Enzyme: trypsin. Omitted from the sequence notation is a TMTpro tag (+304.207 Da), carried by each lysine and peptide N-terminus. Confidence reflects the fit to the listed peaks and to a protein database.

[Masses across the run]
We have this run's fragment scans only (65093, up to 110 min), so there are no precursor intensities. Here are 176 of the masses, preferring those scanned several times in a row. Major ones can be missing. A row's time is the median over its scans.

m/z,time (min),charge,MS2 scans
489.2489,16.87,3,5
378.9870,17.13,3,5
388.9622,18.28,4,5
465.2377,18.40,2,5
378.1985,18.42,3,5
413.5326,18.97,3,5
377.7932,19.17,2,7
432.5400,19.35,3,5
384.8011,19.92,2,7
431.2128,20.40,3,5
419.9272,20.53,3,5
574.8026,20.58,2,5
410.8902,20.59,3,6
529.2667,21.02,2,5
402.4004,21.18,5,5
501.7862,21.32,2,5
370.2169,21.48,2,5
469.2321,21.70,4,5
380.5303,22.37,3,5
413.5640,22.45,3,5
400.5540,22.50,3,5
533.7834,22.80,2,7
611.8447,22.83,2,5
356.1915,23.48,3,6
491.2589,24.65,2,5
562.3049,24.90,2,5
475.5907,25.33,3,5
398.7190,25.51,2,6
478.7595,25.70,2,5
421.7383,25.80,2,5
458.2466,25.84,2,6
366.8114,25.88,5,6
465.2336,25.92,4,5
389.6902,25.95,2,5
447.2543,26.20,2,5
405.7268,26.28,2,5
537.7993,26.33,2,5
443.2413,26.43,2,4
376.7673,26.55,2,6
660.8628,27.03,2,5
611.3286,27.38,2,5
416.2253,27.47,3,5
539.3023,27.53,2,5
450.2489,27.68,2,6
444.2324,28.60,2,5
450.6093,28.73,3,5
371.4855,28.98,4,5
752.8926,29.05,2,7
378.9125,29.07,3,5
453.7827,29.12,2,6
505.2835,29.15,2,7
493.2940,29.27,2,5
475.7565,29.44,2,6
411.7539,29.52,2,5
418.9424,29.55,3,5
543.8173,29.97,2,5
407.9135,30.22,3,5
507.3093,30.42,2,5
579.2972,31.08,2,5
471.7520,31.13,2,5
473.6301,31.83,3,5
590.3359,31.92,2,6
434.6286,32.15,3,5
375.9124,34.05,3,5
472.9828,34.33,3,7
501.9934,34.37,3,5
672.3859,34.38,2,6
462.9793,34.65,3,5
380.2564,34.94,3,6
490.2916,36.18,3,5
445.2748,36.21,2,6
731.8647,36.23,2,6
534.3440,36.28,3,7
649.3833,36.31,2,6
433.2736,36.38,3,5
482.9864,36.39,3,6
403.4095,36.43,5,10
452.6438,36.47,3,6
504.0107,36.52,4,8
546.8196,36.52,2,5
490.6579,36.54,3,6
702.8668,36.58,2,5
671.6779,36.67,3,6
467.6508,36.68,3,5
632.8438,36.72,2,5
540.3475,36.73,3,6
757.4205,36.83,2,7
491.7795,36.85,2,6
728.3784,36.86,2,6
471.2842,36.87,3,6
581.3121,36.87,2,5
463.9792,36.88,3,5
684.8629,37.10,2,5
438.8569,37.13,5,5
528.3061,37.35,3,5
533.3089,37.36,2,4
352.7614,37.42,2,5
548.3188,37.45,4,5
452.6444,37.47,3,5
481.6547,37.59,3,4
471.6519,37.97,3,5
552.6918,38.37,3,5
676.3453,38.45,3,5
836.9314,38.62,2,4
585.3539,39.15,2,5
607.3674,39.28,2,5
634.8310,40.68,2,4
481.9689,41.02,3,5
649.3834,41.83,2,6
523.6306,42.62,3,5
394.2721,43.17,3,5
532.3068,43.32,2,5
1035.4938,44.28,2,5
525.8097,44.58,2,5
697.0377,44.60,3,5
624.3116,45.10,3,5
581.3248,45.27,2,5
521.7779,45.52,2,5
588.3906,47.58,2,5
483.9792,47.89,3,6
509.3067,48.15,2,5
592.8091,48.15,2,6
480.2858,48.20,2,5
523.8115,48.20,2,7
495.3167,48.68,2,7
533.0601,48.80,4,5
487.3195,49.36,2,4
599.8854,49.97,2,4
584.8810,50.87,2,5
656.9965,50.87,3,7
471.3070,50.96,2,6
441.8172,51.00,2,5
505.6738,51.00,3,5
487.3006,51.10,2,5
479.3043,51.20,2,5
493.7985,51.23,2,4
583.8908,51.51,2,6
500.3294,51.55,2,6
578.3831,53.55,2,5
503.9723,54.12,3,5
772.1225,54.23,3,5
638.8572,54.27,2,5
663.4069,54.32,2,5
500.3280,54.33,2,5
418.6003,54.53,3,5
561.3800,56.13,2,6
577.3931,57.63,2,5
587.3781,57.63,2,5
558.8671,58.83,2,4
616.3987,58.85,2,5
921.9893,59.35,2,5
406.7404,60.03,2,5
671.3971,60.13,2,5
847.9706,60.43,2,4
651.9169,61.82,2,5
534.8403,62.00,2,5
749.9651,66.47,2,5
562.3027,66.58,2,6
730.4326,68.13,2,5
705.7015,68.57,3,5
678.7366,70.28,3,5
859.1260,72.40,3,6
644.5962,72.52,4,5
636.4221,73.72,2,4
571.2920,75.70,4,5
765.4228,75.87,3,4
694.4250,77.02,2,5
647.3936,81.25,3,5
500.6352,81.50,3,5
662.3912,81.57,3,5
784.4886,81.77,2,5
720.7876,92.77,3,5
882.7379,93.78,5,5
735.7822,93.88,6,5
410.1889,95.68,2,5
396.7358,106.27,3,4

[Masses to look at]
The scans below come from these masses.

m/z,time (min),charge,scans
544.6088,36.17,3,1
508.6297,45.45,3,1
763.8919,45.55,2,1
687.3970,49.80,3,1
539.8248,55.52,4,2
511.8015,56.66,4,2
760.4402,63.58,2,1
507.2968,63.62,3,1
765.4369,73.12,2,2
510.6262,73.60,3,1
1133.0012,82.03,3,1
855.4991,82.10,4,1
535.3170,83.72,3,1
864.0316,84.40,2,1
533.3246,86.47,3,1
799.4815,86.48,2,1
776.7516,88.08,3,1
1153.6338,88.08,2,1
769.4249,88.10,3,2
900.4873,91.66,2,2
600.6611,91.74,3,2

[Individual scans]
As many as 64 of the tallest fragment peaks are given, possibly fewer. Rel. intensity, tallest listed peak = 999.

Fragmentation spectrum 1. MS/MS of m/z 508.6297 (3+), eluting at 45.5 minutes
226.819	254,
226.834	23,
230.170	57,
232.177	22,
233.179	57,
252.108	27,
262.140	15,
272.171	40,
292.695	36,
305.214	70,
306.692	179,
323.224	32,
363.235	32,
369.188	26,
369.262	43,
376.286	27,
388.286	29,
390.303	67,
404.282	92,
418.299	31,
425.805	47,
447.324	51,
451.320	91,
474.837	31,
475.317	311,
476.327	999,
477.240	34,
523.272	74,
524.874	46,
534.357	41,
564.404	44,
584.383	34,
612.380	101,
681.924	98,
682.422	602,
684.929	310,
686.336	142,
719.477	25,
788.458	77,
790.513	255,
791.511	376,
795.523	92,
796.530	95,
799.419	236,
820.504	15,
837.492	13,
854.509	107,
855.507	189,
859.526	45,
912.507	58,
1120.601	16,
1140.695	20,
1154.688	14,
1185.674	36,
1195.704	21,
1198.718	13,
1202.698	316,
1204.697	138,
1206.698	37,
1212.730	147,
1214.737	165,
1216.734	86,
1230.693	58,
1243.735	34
Peak identities: y2 +PR at 272.171; y4 +HN at 523.272; y4^2 at 262.140; y5 +Y at 686.336; y6 +L at 799.419; y7 +I at 912.507; y9 +AH at 1120.601; b1 +V at 404.282; b2 +A at 475.317; b3 +H at 612.380; b3^2 at 306.692; b4^2 +I at 363.235; y3-NH3 at 369.188; a1 at 376.286; a2 at 447.324; a3 at 584.383; tag ion at 305.214
Proposed sequence: VAHILYHNPR (prob. 0.99)

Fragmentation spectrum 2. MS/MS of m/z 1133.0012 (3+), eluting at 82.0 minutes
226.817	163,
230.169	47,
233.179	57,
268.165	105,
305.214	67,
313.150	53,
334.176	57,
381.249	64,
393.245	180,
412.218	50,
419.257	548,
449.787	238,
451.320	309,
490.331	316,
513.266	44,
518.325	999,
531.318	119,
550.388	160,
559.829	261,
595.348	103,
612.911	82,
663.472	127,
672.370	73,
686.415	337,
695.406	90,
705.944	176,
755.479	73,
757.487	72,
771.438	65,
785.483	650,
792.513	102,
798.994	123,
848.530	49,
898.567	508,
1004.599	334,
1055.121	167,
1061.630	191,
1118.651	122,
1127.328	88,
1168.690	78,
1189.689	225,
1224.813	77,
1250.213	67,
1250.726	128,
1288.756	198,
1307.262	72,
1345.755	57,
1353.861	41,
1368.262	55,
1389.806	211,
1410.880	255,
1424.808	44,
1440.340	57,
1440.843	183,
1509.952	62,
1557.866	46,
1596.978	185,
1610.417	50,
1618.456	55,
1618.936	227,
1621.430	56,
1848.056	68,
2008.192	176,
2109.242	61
Peak identities: y1 +K at 451.320; y2 +V at 550.388; y3 +I at 663.472; y4 +E at 792.513; y5 +K at 1224.813; y5^2 at 612.911; y6 +E at 1353.861; y7 +G at 1410.880; y7^2 at 705.944; y8 +V at 1509.952; y8^2 at 755.479; y9 +S at 1596.978; y9^2 at 798.994; y10^2 +V at 848.530; y13 +PTN at 2008.192; y13^2 at 1004.599; y14 +T at 2109.242; y14^2 at 1055.121; y17^2 +GAV at 1168.690; y18^2 +Y at 1250.213; y22^2 at 1440.340; b1 +N at 419.257; b2 +V at 518.325; b4 +PA at 686.415; b5 +V at 785.483; b6 +I at 898.567; b7 +Y at 1061.630; b8 +G at 1118.651; b9 +A at 1189.689; b10 +V at 1288.756; b11 +T at 1389.806; a2 at 490.331; a5 at 757.487; parent-NH3^3 at 1127.328; int. VPA at 268.165; int. PTN at 313.150; int. IYG at 334.176; int. PAVI at 381.249; int. PTNV at 412.218; tag ion at 305.214; y22^2 isotope at 1440.843
Proposed sequence: NVPAVIYGAVTPTNVSVGEKEIVK (prob. 0.99)

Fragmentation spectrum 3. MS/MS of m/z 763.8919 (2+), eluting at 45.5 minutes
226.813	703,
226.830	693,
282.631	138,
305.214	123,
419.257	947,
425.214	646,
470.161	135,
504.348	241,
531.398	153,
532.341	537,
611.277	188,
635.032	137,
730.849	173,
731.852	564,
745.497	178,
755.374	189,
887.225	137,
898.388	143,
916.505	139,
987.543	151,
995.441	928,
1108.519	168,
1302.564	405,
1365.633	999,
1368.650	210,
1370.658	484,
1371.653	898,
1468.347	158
Peak identities: y3 +SYR at 425.214; y5 +AD at 611.277; y8 +SAE at 898.388; y9 +P at 995.441; y10 +I at 1108.519; b1 +N at 419.257; b2 +I at 532.341; b6 at 916.505; b7 +A at 987.543; a2 at 504.348; parent-NH3^2 at 755.374; tag ion at 305.214
Proposed sequence: NIPSAEADSYR (prob. 0.99)

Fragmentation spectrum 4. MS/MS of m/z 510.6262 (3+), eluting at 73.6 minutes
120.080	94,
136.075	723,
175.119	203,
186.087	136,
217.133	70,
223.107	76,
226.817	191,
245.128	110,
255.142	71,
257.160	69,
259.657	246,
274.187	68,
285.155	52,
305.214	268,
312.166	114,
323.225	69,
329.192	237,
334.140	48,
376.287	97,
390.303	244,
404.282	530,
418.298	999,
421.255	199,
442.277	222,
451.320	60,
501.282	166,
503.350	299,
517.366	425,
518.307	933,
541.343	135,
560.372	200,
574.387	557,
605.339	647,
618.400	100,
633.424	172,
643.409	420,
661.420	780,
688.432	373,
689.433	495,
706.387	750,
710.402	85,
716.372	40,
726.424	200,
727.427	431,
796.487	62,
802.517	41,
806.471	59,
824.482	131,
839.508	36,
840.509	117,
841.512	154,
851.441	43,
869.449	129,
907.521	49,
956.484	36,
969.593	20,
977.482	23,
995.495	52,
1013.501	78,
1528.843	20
Peak identities: y1 +R at 175.119; y2 +V at 274.187; y3 +F at 421.255; y4 +P at 518.307; y4^2 at 259.657; y5 +S at 605.339; y6 +T at 706.387; y7 +Y at 869.449; y8 +S at 956.484; y9 +G at 1013.501; b1 +L at 418.298; b2 +V at 517.366; b3 +G at 574.387; b4 +S at 661.420; b5 +Y at 824.482; y2-NH3 at 257.160; y4-NH3 at 501.282; y7-H2O at 851.441; y9-H2O at 995.495; b4-H2O at 643.409; b5-H2O at 806.471; b6-H2O at 907.521; a1 at 390.303; a4 at 633.424; a5 at 796.487; int. PF-CO at 217.133; int. PF at 245.128; F immonium at 120.080; Y immonium at 136.075; tag ion at 305.214
Proposed sequence: LVGSYTSPFVR (prob. 0.99)
Likely co-fragmented peptide: VVGQLGQVLGPR [z=3] - y3 at 329.192; y4 at 442.277; b2 at 503.350; y5 at 541.343; b3 at 560.372; b4 at 688.432; y7 at 726.424; y8 at 839.508

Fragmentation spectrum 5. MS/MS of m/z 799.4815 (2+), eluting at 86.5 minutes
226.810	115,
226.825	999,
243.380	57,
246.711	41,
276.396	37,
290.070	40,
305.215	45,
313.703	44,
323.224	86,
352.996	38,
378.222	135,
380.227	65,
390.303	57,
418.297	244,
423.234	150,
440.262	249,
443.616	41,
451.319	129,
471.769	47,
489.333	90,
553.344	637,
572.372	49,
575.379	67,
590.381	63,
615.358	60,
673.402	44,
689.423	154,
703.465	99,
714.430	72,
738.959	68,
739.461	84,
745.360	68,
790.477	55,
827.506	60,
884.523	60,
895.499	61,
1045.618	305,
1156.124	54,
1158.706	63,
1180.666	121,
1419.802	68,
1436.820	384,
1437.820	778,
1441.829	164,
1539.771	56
Peak identities: y4 at 440.262; y5 +I at 553.344; y8 +LND at 895.499; y11 +ATL at 1180.666; b1 +L at 418.297; b2 +A at 489.333; b3 +T at 590.381; b4 +L at 703.465; b7 +LND at 1045.618; b8 +I at 1158.706; y4-NH3 at 423.234; b3-H2O at 572.372; a1 at 390.303; parent-H2O^2 at 790.477; tag ion at 305.215
Proposed sequence: LATLLNDIPPAR (prob. 0.99)

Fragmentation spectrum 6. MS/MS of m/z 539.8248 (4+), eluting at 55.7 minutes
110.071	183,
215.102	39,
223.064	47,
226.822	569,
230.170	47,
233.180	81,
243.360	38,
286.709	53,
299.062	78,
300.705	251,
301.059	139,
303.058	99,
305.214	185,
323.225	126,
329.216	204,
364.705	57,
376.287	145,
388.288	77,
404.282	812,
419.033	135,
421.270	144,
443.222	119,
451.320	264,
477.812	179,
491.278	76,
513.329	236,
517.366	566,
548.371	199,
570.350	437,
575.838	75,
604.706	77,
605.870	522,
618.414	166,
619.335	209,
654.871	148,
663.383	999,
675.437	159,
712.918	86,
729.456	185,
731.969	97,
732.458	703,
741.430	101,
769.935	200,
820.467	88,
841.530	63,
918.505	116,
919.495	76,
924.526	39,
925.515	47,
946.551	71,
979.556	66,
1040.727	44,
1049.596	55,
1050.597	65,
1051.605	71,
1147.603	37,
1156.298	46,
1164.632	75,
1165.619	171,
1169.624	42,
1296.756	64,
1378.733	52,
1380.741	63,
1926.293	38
Peak identities: y1 +K at 451.320; y2 +P at 548.371; y4 +HR at 841.530; y4^2 at 421.270; y5^2 +L at 477.812; y6^2 +A at 513.329; y7^2 +N at 570.350; y8^2 +A at 605.870; y9^2 +D at 663.383; y10^2 +V at 712.918; y11^2 +G at 741.430; y12^2 +G at 769.935; y13^2 +T at 820.467; b1 +V at 404.282; b2 +L at 517.366; b3 +T at 618.414; b4 +G at 675.437; b5 +G at 732.458; b7 +VD at 946.551; y9-NH3^2 at 654.871; a1 at 376.287; int. VD at 215.102; H immonium at 110.071; tag ion at 305.214
Proposed sequence: VLTGGVDANALHRPK (prob. 0.99)

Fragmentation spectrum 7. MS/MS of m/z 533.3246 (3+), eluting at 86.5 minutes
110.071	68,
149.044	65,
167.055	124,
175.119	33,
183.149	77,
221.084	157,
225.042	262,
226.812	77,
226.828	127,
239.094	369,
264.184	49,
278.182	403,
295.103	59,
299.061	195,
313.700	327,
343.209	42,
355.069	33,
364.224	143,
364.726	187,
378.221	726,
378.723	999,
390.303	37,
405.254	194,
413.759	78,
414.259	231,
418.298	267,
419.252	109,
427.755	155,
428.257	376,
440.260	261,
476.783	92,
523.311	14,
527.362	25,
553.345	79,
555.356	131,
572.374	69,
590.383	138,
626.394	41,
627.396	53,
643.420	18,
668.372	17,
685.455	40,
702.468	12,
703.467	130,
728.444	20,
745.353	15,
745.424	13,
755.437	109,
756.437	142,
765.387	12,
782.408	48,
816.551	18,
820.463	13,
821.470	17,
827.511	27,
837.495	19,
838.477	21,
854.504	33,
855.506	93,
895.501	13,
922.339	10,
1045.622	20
Same neutral mass as scan 5, in a different charge state and at about the same time. Shared peaks include that scan's b1, b3, b4, b7, y4, y5 and y8.
Peak identities: y1 +R at 175.119; y3 +PA at 343.209; y4 +P at 440.260; y5 +I at 553.345; y6 +D at 668.372; y7 +N at 782.408; y8 +L at 895.501; b1 +L at 418.298; b3 +AT at 590.383; b4 +L at 703.467; b5 +L at 816.551; b7 +ND at 1045.622; y7-NH3 at 765.387; b3-H2O at 572.374; b4-H2O at 685.455; a1 at 390.303
Proposed sequence: LATLLNDIPPAR (prob. 0.99)

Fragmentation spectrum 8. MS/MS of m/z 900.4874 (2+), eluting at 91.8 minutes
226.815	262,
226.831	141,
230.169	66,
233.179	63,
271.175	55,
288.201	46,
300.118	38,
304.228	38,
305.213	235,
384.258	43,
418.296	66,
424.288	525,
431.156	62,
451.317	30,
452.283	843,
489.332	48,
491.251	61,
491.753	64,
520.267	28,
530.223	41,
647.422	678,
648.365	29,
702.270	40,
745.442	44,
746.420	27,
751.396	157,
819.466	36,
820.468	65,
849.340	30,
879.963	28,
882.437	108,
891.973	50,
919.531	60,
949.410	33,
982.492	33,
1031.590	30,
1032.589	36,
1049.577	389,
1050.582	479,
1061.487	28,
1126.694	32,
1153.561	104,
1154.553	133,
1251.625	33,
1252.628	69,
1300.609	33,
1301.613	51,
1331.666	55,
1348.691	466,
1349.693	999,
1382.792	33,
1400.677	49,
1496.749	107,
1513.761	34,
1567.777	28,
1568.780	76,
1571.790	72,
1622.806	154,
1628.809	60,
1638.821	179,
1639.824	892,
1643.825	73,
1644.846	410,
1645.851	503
Peak identities: y2 +LR at 288.201; y5 +FVL at 647.422; y7 +GD at 819.466; y9 +MV at 1049.577; y11 +SD at 1251.625; y12 +P at 1348.691; b1 +F at 452.283; b4 +PSD at 751.396; b5 +M at 882.437; b8 +VGD at 1153.561; b9 +F at 1300.609; y2-NH3 at 271.175; y3-NH3 at 384.258; y9-H2O at 1031.590; y12-NH3 at 1331.666; a1 at 424.288; parent-NH3^2 at 891.973; int. PSD at 300.118; int. PSDM at 431.156; int. PSDMV at 530.223; tag ion at 305.213; y9-H2O isotope at 1032.589; y9 isotope at 1050.582; b9 isotope at 1301.613
Proposed sequence: FPSDMVGDFVLLR (prob. 0.99)

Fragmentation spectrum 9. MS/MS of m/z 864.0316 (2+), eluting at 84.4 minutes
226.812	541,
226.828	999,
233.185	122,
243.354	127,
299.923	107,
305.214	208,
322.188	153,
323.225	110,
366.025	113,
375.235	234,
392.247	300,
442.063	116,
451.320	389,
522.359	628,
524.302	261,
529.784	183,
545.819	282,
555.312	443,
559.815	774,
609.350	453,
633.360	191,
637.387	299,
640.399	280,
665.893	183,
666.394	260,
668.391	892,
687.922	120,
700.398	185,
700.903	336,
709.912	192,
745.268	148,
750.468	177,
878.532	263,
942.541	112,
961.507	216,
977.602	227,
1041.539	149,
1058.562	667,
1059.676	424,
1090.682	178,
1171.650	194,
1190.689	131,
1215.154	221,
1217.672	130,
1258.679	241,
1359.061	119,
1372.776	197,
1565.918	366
Peak identities: y1 +K at 451.320; y2 +A at 522.359; y3 +D at 637.387; y4 +I at 750.468; y7 +PLV at 1059.676; b1 +S at 392.247; b2 +Y at 555.312; b3 +L at 668.391; b5 +PL at 878.532; b6 +V at 977.602; b7 +I at 1090.682; a3 at 640.399; tag ion at 305.214
Proposed sequence: SYLPLVIDAK (prob. 0.99)

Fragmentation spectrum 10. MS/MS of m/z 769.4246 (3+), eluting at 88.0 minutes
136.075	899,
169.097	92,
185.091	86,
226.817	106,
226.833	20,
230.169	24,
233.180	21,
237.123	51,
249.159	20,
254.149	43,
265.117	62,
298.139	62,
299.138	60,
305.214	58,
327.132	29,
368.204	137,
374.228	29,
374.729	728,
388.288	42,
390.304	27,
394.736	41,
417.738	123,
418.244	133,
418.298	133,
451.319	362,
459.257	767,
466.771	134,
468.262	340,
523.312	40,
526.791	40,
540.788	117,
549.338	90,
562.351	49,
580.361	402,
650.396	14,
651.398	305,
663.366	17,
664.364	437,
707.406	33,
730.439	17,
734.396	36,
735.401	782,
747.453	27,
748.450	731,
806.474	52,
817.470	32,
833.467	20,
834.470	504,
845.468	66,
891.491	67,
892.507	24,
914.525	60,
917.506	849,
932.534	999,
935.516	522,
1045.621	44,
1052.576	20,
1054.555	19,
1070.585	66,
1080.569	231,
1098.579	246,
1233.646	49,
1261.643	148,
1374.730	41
Peak identities: y1 +K at 451.319; y2 +E at 580.361; y3 +A at 651.398; y4 +P at 748.450; y4^2 at 374.729; y5^2 +S at 418.244; y6 +P at 932.534; y6^2 at 466.771; y7 +L at 1045.621; y7^2 at 523.312; b1 +L at 418.298; b2 +M at 549.338; b3 +D at 664.364; b4 +A at 735.401; b5 +V at 834.470; b6 +T at 935.516; b7 +Y at 1098.579; b8 +Y at 1261.643; b9 +L at 1374.730; y2-H2O at 562.351; y4-H2O at 730.439; y5-H2O at 817.470; y6-H2O at 914.525; b6-H2O at 917.506; b7-H2O at 1080.569; a1 at 390.304; a4 at 707.406; a5 at 806.474; a7 at 1070.585; a8 at 1233.646; int. PA at 169.097; int. PS at 185.091; int. TY-CO at 237.123; int. TY at 265.117; int. PAE at 298.139; int. YY-CO at 299.138; int. YY at 327.132; Y immonium at 136.075; tag ion at 305.214
Proposed sequence: LMDAVTYYLPSPAEK (prob. 0.99)

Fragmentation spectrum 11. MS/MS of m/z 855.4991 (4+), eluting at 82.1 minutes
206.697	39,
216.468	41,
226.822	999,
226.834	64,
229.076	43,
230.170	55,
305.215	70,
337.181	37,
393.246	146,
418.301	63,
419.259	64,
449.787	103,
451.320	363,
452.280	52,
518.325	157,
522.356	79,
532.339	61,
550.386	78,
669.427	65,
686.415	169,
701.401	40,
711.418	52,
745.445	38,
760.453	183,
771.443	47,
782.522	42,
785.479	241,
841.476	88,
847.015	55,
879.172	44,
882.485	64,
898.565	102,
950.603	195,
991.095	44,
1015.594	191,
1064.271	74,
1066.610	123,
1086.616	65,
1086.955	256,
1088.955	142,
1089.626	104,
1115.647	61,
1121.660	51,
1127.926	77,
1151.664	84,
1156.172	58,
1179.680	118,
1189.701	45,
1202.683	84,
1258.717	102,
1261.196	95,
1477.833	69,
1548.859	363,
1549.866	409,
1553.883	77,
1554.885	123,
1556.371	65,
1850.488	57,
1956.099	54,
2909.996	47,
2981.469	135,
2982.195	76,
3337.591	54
Peak identities: y1 +K at 451.320; y2 +V at 550.386; y13^2 at 1015.594; y15^2 +VT at 1115.647; y17^2 +GA at 1179.680; y18^2 +Y at 1261.196; b1 +N at 419.259; b2 +V at 518.325; b4 +PA at 686.415; b5 +V at 785.479; b6 +I at 898.565; b9 +YGA at 1189.701; tag ion at 305.215
Proposed sequence: NVPAVIYGAVTPTNVSVGEKEIVK + a sodium ion in place of a proton (+21.982 Da) (site open) (prob. 0.40)

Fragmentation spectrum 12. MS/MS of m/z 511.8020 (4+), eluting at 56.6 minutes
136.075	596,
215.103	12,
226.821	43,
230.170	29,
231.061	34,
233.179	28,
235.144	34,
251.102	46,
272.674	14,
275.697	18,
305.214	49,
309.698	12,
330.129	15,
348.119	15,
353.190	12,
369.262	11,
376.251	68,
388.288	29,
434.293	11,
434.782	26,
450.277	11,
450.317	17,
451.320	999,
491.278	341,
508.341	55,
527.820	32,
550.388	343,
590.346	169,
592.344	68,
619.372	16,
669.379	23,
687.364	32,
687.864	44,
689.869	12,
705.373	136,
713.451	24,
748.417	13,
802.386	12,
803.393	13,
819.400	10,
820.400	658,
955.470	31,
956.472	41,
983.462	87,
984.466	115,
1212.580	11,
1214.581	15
Peak identities: y1 +K at 451.320; y2 +G at 508.341; b1^2 +K at 369.262; b2^2 +M at 434.782; b3^2 +W at 527.820; b4^2 +E at 592.344; b6^2 +PG at 669.379; y1-NH3 at 434.293; y3-NH3 at 619.372; tag ion at 305.214
Proposed sequence: KMWEPGAQGK (prob. 0.99)
Likely co-fragmented peptide: ADVDDYVK [z=3] - b2 at 491.278; y2 at 550.388; b3 at 590.346; b4 at 705.373; y3 at 713.451; b5 at 820.400; b6 at 983.462

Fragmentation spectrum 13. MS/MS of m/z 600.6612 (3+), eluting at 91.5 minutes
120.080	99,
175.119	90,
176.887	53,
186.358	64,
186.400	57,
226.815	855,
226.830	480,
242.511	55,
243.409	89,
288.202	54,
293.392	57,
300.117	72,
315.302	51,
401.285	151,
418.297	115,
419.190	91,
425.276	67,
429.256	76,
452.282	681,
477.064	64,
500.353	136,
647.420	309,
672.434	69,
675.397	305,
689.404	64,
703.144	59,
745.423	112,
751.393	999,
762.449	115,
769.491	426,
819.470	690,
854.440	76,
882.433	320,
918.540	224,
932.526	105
Same neutral mass as scan 8, at another charge and at about the same time. Shared peaks include scan 8's b1, b4, b5, y2, y5 and y7.
Peak identities: y1 +R at 175.119; y2 +L at 288.202; y3 +L at 401.285; y4 +V at 500.353; y5 +F at 647.420; y6 +D at 762.449; y7 +G at 819.470; y8 +V at 918.540; b1 +F at 452.282; b4 +PSD at 751.393; b5 +M at 882.433; y6-NH3 at 745.423; a5 at 854.440; int. PSD at 300.117; int. VGDF at 419.190; F immonium at 120.080
Proposed sequence: FPSDMVGDFVLLR (prob. 0.99)

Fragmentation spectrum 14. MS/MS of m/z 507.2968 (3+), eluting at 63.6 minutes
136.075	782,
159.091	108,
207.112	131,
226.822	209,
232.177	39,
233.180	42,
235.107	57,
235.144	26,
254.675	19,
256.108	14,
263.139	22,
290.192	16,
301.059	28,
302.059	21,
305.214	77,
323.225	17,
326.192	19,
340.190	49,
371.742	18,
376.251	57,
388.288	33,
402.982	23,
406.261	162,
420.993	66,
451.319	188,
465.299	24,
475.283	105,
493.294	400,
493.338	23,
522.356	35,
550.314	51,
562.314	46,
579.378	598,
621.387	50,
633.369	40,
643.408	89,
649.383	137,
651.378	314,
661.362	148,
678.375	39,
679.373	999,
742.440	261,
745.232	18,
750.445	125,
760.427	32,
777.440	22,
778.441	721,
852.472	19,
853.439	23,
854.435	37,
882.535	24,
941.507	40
Peak identities: y1 +K at 451.319; y2^2 +G at 254.675; y3 +A at 579.378; y3^2 at 290.192; y4 +Y at 742.440; b1 +T at 406.261; b2 +S at 493.294; b3 +W at 679.373; b4 +V at 778.441; b5 +Y at 941.507; b2-H2O at 475.283; b3-H2O at 661.362; b4-H2O at 760.427; a2 at 465.299; a3 at 651.378; a4 at 750.445; int. YA-CO at 207.112; int. YA at 235.107; int. VY-CO at 235.144; int. VY at 263.139; Y immonium at 136.075; W immonium at 159.091; tag ion at 305.214
Proposed sequence: TSWVYAGK (prob. 0.99)

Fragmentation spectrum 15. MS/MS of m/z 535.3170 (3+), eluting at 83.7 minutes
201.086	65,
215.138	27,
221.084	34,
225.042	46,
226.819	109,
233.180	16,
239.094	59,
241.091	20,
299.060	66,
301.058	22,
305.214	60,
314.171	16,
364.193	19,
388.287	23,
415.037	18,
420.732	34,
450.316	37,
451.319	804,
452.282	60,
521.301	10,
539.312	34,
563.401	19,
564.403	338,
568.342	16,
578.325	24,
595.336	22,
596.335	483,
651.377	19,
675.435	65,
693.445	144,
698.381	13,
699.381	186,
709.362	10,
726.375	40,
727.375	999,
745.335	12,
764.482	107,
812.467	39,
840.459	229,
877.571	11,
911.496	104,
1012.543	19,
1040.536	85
Peak identities: y1 +K at 451.319; y2 +I at 564.403; y3 +E at 693.445; y4 +A at 764.482; y5 +L at 877.571; b1 +F at 452.282; b2 +S at 539.312; b3 +G at 596.335; b4 +M at 727.375; b5 +L at 840.459; b6 +A at 911.496; b7 +E at 1040.536; y3-H2O at 675.435; b2-H2O at 521.301; b3-H2O at 578.325; b4-H2O at 709.362; a3 at 568.342; a4 at 699.381; a5 at 812.467; a7 at 1012.543; int. AE at 201.086; int. LAE at 314.171; tag ion at 305.214
Proposed sequence: FSGMLAEIK (prob. 0.99)

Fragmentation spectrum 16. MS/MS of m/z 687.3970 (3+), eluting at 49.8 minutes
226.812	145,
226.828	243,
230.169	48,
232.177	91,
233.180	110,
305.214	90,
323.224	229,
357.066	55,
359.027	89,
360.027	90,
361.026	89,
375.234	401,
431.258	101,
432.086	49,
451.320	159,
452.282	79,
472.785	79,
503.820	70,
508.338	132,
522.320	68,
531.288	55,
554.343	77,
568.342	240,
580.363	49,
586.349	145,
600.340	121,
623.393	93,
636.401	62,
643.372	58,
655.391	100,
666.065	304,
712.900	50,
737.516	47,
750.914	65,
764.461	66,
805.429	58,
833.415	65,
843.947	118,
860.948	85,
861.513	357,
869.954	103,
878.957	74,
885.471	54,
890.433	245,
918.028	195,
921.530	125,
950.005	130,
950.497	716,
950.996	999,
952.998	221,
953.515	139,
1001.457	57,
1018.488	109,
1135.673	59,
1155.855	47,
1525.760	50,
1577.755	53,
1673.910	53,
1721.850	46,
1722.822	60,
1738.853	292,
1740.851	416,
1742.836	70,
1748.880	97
Relative to scan 12, this peptide measures about 15.99 Da heavier. The peaks in common include that scan's y1 and y2. Moved by the same mass, divided by the ion's charge: scan 12's b4^2 to 600.340.
Peak identities: y1 +K at 451.320; y2 +G at 508.338; y3 +Q at 636.401; y5 +GA at 764.461; y6 +P at 861.513; y6^2 at 431.258; b1 +K at 737.516; b4^2 +M[+15.9949]WE at 600.340; b7^2 +PGA at 712.900; b9^2 +QG at 805.429; b4-CH4SO at 1135.673; parent-CH4SO^3 at 666.065; tag ion at 305.214
Proposed sequence: KM[+15.9949]WEPGAQGK (prob. 0.90)

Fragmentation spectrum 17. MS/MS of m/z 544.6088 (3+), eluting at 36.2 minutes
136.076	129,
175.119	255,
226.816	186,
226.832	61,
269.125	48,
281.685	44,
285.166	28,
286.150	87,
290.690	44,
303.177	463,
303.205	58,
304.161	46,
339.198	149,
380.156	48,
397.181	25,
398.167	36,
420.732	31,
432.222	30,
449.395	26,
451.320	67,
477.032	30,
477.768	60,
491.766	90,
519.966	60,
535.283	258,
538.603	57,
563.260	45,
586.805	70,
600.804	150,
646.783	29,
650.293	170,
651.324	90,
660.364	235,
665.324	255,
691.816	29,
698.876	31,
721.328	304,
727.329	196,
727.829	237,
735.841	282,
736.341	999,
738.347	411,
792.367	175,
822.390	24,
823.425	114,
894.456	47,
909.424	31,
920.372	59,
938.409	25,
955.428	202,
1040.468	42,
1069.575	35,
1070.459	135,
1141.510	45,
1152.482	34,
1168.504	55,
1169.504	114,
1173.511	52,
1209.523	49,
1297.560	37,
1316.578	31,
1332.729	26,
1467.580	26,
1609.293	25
Peak identities: y1 +R at 175.119; y2 +Q at 303.177; y3 +E at 432.222; y4 +M at 563.260; y5 +S at 650.293; y6 +A at 721.328; y7 +A at 792.367; y8 +Y at 955.428; y9 +D at 1070.459; b2^2 +TR at 281.685; b3^2 +D at 339.198; b4^2 +Y at 420.732; b6^2 +AA at 491.766; b7^2 +S at 535.283; b8^2 +M at 600.804; b9^2 +E at 665.324; y2-H2O at 285.166; y2-NH3 at 286.150; y8-NH3 at 938.409; y10-NH3 at 1209.523; b3-NH3 at 660.364; b4-NH3 at 823.425; b5-NH3 at 894.456; parent-H2O^3 at 538.603; Y immonium at 136.076
Proposed sequence: TRDYAASMEQR (prob. 0.99)

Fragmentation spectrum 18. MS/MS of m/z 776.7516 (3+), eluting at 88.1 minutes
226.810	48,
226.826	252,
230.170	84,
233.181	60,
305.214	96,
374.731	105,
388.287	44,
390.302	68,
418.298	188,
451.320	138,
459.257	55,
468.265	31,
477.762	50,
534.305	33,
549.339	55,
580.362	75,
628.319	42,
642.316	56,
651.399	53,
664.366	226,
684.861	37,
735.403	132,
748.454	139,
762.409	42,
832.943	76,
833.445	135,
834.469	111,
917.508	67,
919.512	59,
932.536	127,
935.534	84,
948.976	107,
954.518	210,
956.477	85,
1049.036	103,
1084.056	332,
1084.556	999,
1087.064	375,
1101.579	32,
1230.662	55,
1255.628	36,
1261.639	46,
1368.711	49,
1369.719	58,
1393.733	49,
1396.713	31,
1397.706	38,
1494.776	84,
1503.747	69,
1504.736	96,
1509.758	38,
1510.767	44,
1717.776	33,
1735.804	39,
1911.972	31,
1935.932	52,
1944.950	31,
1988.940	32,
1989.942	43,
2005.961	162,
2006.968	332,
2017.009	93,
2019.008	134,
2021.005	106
Peak identities: no ion series assigned
Proposed sequence: unknown

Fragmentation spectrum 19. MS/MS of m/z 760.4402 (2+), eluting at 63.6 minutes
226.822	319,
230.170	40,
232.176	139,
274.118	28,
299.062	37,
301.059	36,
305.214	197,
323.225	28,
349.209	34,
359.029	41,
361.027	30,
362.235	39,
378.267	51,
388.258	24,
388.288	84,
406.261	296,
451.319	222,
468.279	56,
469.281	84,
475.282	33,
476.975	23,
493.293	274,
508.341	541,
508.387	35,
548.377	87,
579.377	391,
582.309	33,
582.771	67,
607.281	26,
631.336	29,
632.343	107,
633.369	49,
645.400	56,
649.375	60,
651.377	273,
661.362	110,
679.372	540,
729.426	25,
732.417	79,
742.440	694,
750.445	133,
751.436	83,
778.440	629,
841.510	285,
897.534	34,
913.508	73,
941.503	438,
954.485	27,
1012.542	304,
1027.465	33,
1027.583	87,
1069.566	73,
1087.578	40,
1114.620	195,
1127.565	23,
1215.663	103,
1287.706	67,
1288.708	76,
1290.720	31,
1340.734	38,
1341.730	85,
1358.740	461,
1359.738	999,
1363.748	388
Same neutral mass as scan 14, in a different charge state and at about the same time. The peaks in common include scan 14's b1, b2, b3, b4, b5, y1, y3 and y4.
Peak identities: y1 +K at 451.319; y2 +G at 508.341; y3 +A at 579.377; y4 +Y at 742.440; y5 +V at 841.510; y6 +W at 1027.583; y7 +S at 1114.620; b1 +T at 406.261; b2 +S at 493.293; b3 +W at 679.372; b4 +V at 778.440; b5 +Y at 941.503; b6 +A at 1012.542; b7 +G at 1069.566; b2-H2O at 475.282; b3-H2O at 661.362; a1 at 378.267; a3 at 651.377; a4 at 750.445; a5 at 913.508; parent-H2O^2 at 751.436; int. SW at 274.118; tag ion at 305.214
Proposed sequence: TSWVYAGK (prob. 0.99)

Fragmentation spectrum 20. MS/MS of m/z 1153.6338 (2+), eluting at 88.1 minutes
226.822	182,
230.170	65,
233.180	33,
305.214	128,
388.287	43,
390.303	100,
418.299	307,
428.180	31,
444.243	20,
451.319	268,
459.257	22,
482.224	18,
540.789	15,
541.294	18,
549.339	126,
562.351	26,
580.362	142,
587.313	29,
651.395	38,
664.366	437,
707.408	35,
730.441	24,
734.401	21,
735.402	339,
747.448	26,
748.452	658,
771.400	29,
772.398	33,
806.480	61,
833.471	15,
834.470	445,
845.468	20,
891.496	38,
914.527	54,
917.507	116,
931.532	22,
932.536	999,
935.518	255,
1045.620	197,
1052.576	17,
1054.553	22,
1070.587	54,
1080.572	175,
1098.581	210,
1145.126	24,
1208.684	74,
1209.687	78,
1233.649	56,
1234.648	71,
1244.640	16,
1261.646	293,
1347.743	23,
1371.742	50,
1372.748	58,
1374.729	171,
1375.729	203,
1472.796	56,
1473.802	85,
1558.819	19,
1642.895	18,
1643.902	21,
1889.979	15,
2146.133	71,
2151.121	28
The same neutral mass as scan 10, in a different charge state and at about the same time. Recurring here: scan 10's b8, b9, y1, y2, y3, y4, y6 and y7.
Peak identities: y1 +K at 451.319; y2 +E at 580.362; y3 +A at 651.395; y4 +P at 748.452; y6 +PS at 932.536; y7 +L at 1045.620; y8 +Y at 1208.684; y9 +Y at 1371.742; y10 +T at 1472.796; y12 +AV at 1642.895; b1 +L at 418.299; b2 +M at 549.339; b3 +D at 664.366; b4 +A at 735.402; b5 +V at 834.470; b6 +T at 935.518; b7 +Y at 1098.581; b8 +Y at 1261.646; b9 +L at 1374.729; b11 +PS at 1558.819; y2-H2O at 562.351; y4-H2O at 730.441; y6-H2O at 914.527; b6-H2O at 917.507; b7-H2O at 1080.572; a1 at 390.303; a4 at 707.408; a5 at 806.480; a7 at 1070.587; a8 at 1233.649; parent-NH3^2 at 1145.126; int. TYY at 428.180; int. PSPAE at 482.224; tag ion at 305.214; y8 isotope at 1209.687; a8 isotope at 1234.648; y9 isotope at 1372.748; b9 isotope at 1375.729; y10 isotope at 1473.802; y12 isotope at 1643.902
Proposed sequence: LMDAVTYYLPSPAEK (prob. 0.99)

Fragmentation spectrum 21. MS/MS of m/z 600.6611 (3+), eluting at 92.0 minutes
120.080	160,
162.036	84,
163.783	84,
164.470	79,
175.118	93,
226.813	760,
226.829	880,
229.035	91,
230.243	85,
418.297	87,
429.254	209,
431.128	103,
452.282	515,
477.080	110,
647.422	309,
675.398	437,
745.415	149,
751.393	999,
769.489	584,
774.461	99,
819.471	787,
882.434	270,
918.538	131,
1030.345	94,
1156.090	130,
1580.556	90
Same precursor as scan 13 and at about the same time. Recurring here: scan 13's b1, b4, b5, y1, y5, y7 and y8.
Peak identities: y1 +R at 175.118; y5 at 647.422; y7 +GD at 819.471; y8 +V at 918.538; b1 +F at 452.282; b4 +PSD at 751.393; b5 +M at 882.434; y6-NH3 at 745.415; F immonium at 120.080
Proposed sequence: FPSDMVGDFVLLR (prob. 0.99)

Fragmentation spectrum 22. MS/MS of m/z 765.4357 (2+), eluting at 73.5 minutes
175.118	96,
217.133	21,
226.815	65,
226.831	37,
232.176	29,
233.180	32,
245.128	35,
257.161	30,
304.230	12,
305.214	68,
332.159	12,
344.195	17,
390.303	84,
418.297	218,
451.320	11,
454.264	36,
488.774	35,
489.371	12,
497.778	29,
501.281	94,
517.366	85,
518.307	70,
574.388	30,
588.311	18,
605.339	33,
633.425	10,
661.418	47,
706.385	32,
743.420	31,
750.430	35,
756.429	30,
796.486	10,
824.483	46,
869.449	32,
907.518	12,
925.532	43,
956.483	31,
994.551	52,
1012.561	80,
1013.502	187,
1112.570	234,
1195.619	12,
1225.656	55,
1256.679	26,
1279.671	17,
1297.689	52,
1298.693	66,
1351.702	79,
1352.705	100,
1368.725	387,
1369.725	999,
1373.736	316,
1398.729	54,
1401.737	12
Same neutral mass as scan 4, at another charge and at about the same time. Recurring here: scan 4's b5, y1, y4, y5, y6, y7, y8 and y9.
Peak identities: y1 +R at 175.118; y4 +PFV at 518.307; y5 +S at 605.339; y6 +T at 706.385; y7 +Y at 869.449; y8 +S at 956.483; y9 +G at 1013.502; y10 +V at 1112.570; b1 +L at 418.297; b2 +V at 517.366; b3 +G at 574.388; b4 +S at 661.418; b5 +Y at 824.483; b6 +T at 925.532; b7 +S at 1012.561; b9 +PF at 1256.679; y2-NH3 at 257.161; y4-NH3 at 501.281; y5-NH3 at 588.311; b6-H2O at 907.518; b7-H2O at 994.551; a1 at 390.303; a2 at 489.371; a4 at 633.425; a5 at 796.486; parent-H2O^2 at 756.429; int. SPF at 332.159; int. PFV at 344.195; tag ion at 305.214
Proposed sequence: LVGSYTSPFVR (prob. 0.99)

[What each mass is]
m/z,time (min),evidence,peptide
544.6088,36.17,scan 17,TRDYAASMEQR
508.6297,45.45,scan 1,VAHILYHNPR
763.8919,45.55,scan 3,NIPSAEADSYR
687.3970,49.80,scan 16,KM[+15.9949]WEPGAQGK
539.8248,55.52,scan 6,VLTGGVDANALHRPK
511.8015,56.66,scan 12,KMWEPGAQGK
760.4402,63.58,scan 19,TSWVYAGK
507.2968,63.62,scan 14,TSWVYAGK
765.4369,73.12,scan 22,LVGSYTSPFVR
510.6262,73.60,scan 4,LVGSYTSPFVR
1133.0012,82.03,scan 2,NVPAVIYGAVTPTNVSVGEKEIVK
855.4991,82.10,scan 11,"NVPAVIYGAVTPTNVSVGEKEIVK and a sodium ion in place of a proton (+21.982 Da), position not fixed by the fragments (only a guess)"
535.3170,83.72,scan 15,FSGMLAEIK
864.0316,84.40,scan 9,SYLPLVIDAK
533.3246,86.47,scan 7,LATLLNDIPPAR
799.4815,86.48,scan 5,LATLLNDIPPAR
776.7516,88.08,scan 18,unlabelled
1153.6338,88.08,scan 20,LMDAVTYYLPSPAEK
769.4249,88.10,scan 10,LMDAVTYYLPSPAEK
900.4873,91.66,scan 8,FPSDMVGDFVLLR
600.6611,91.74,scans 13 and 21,FPSDMVGDFVLLR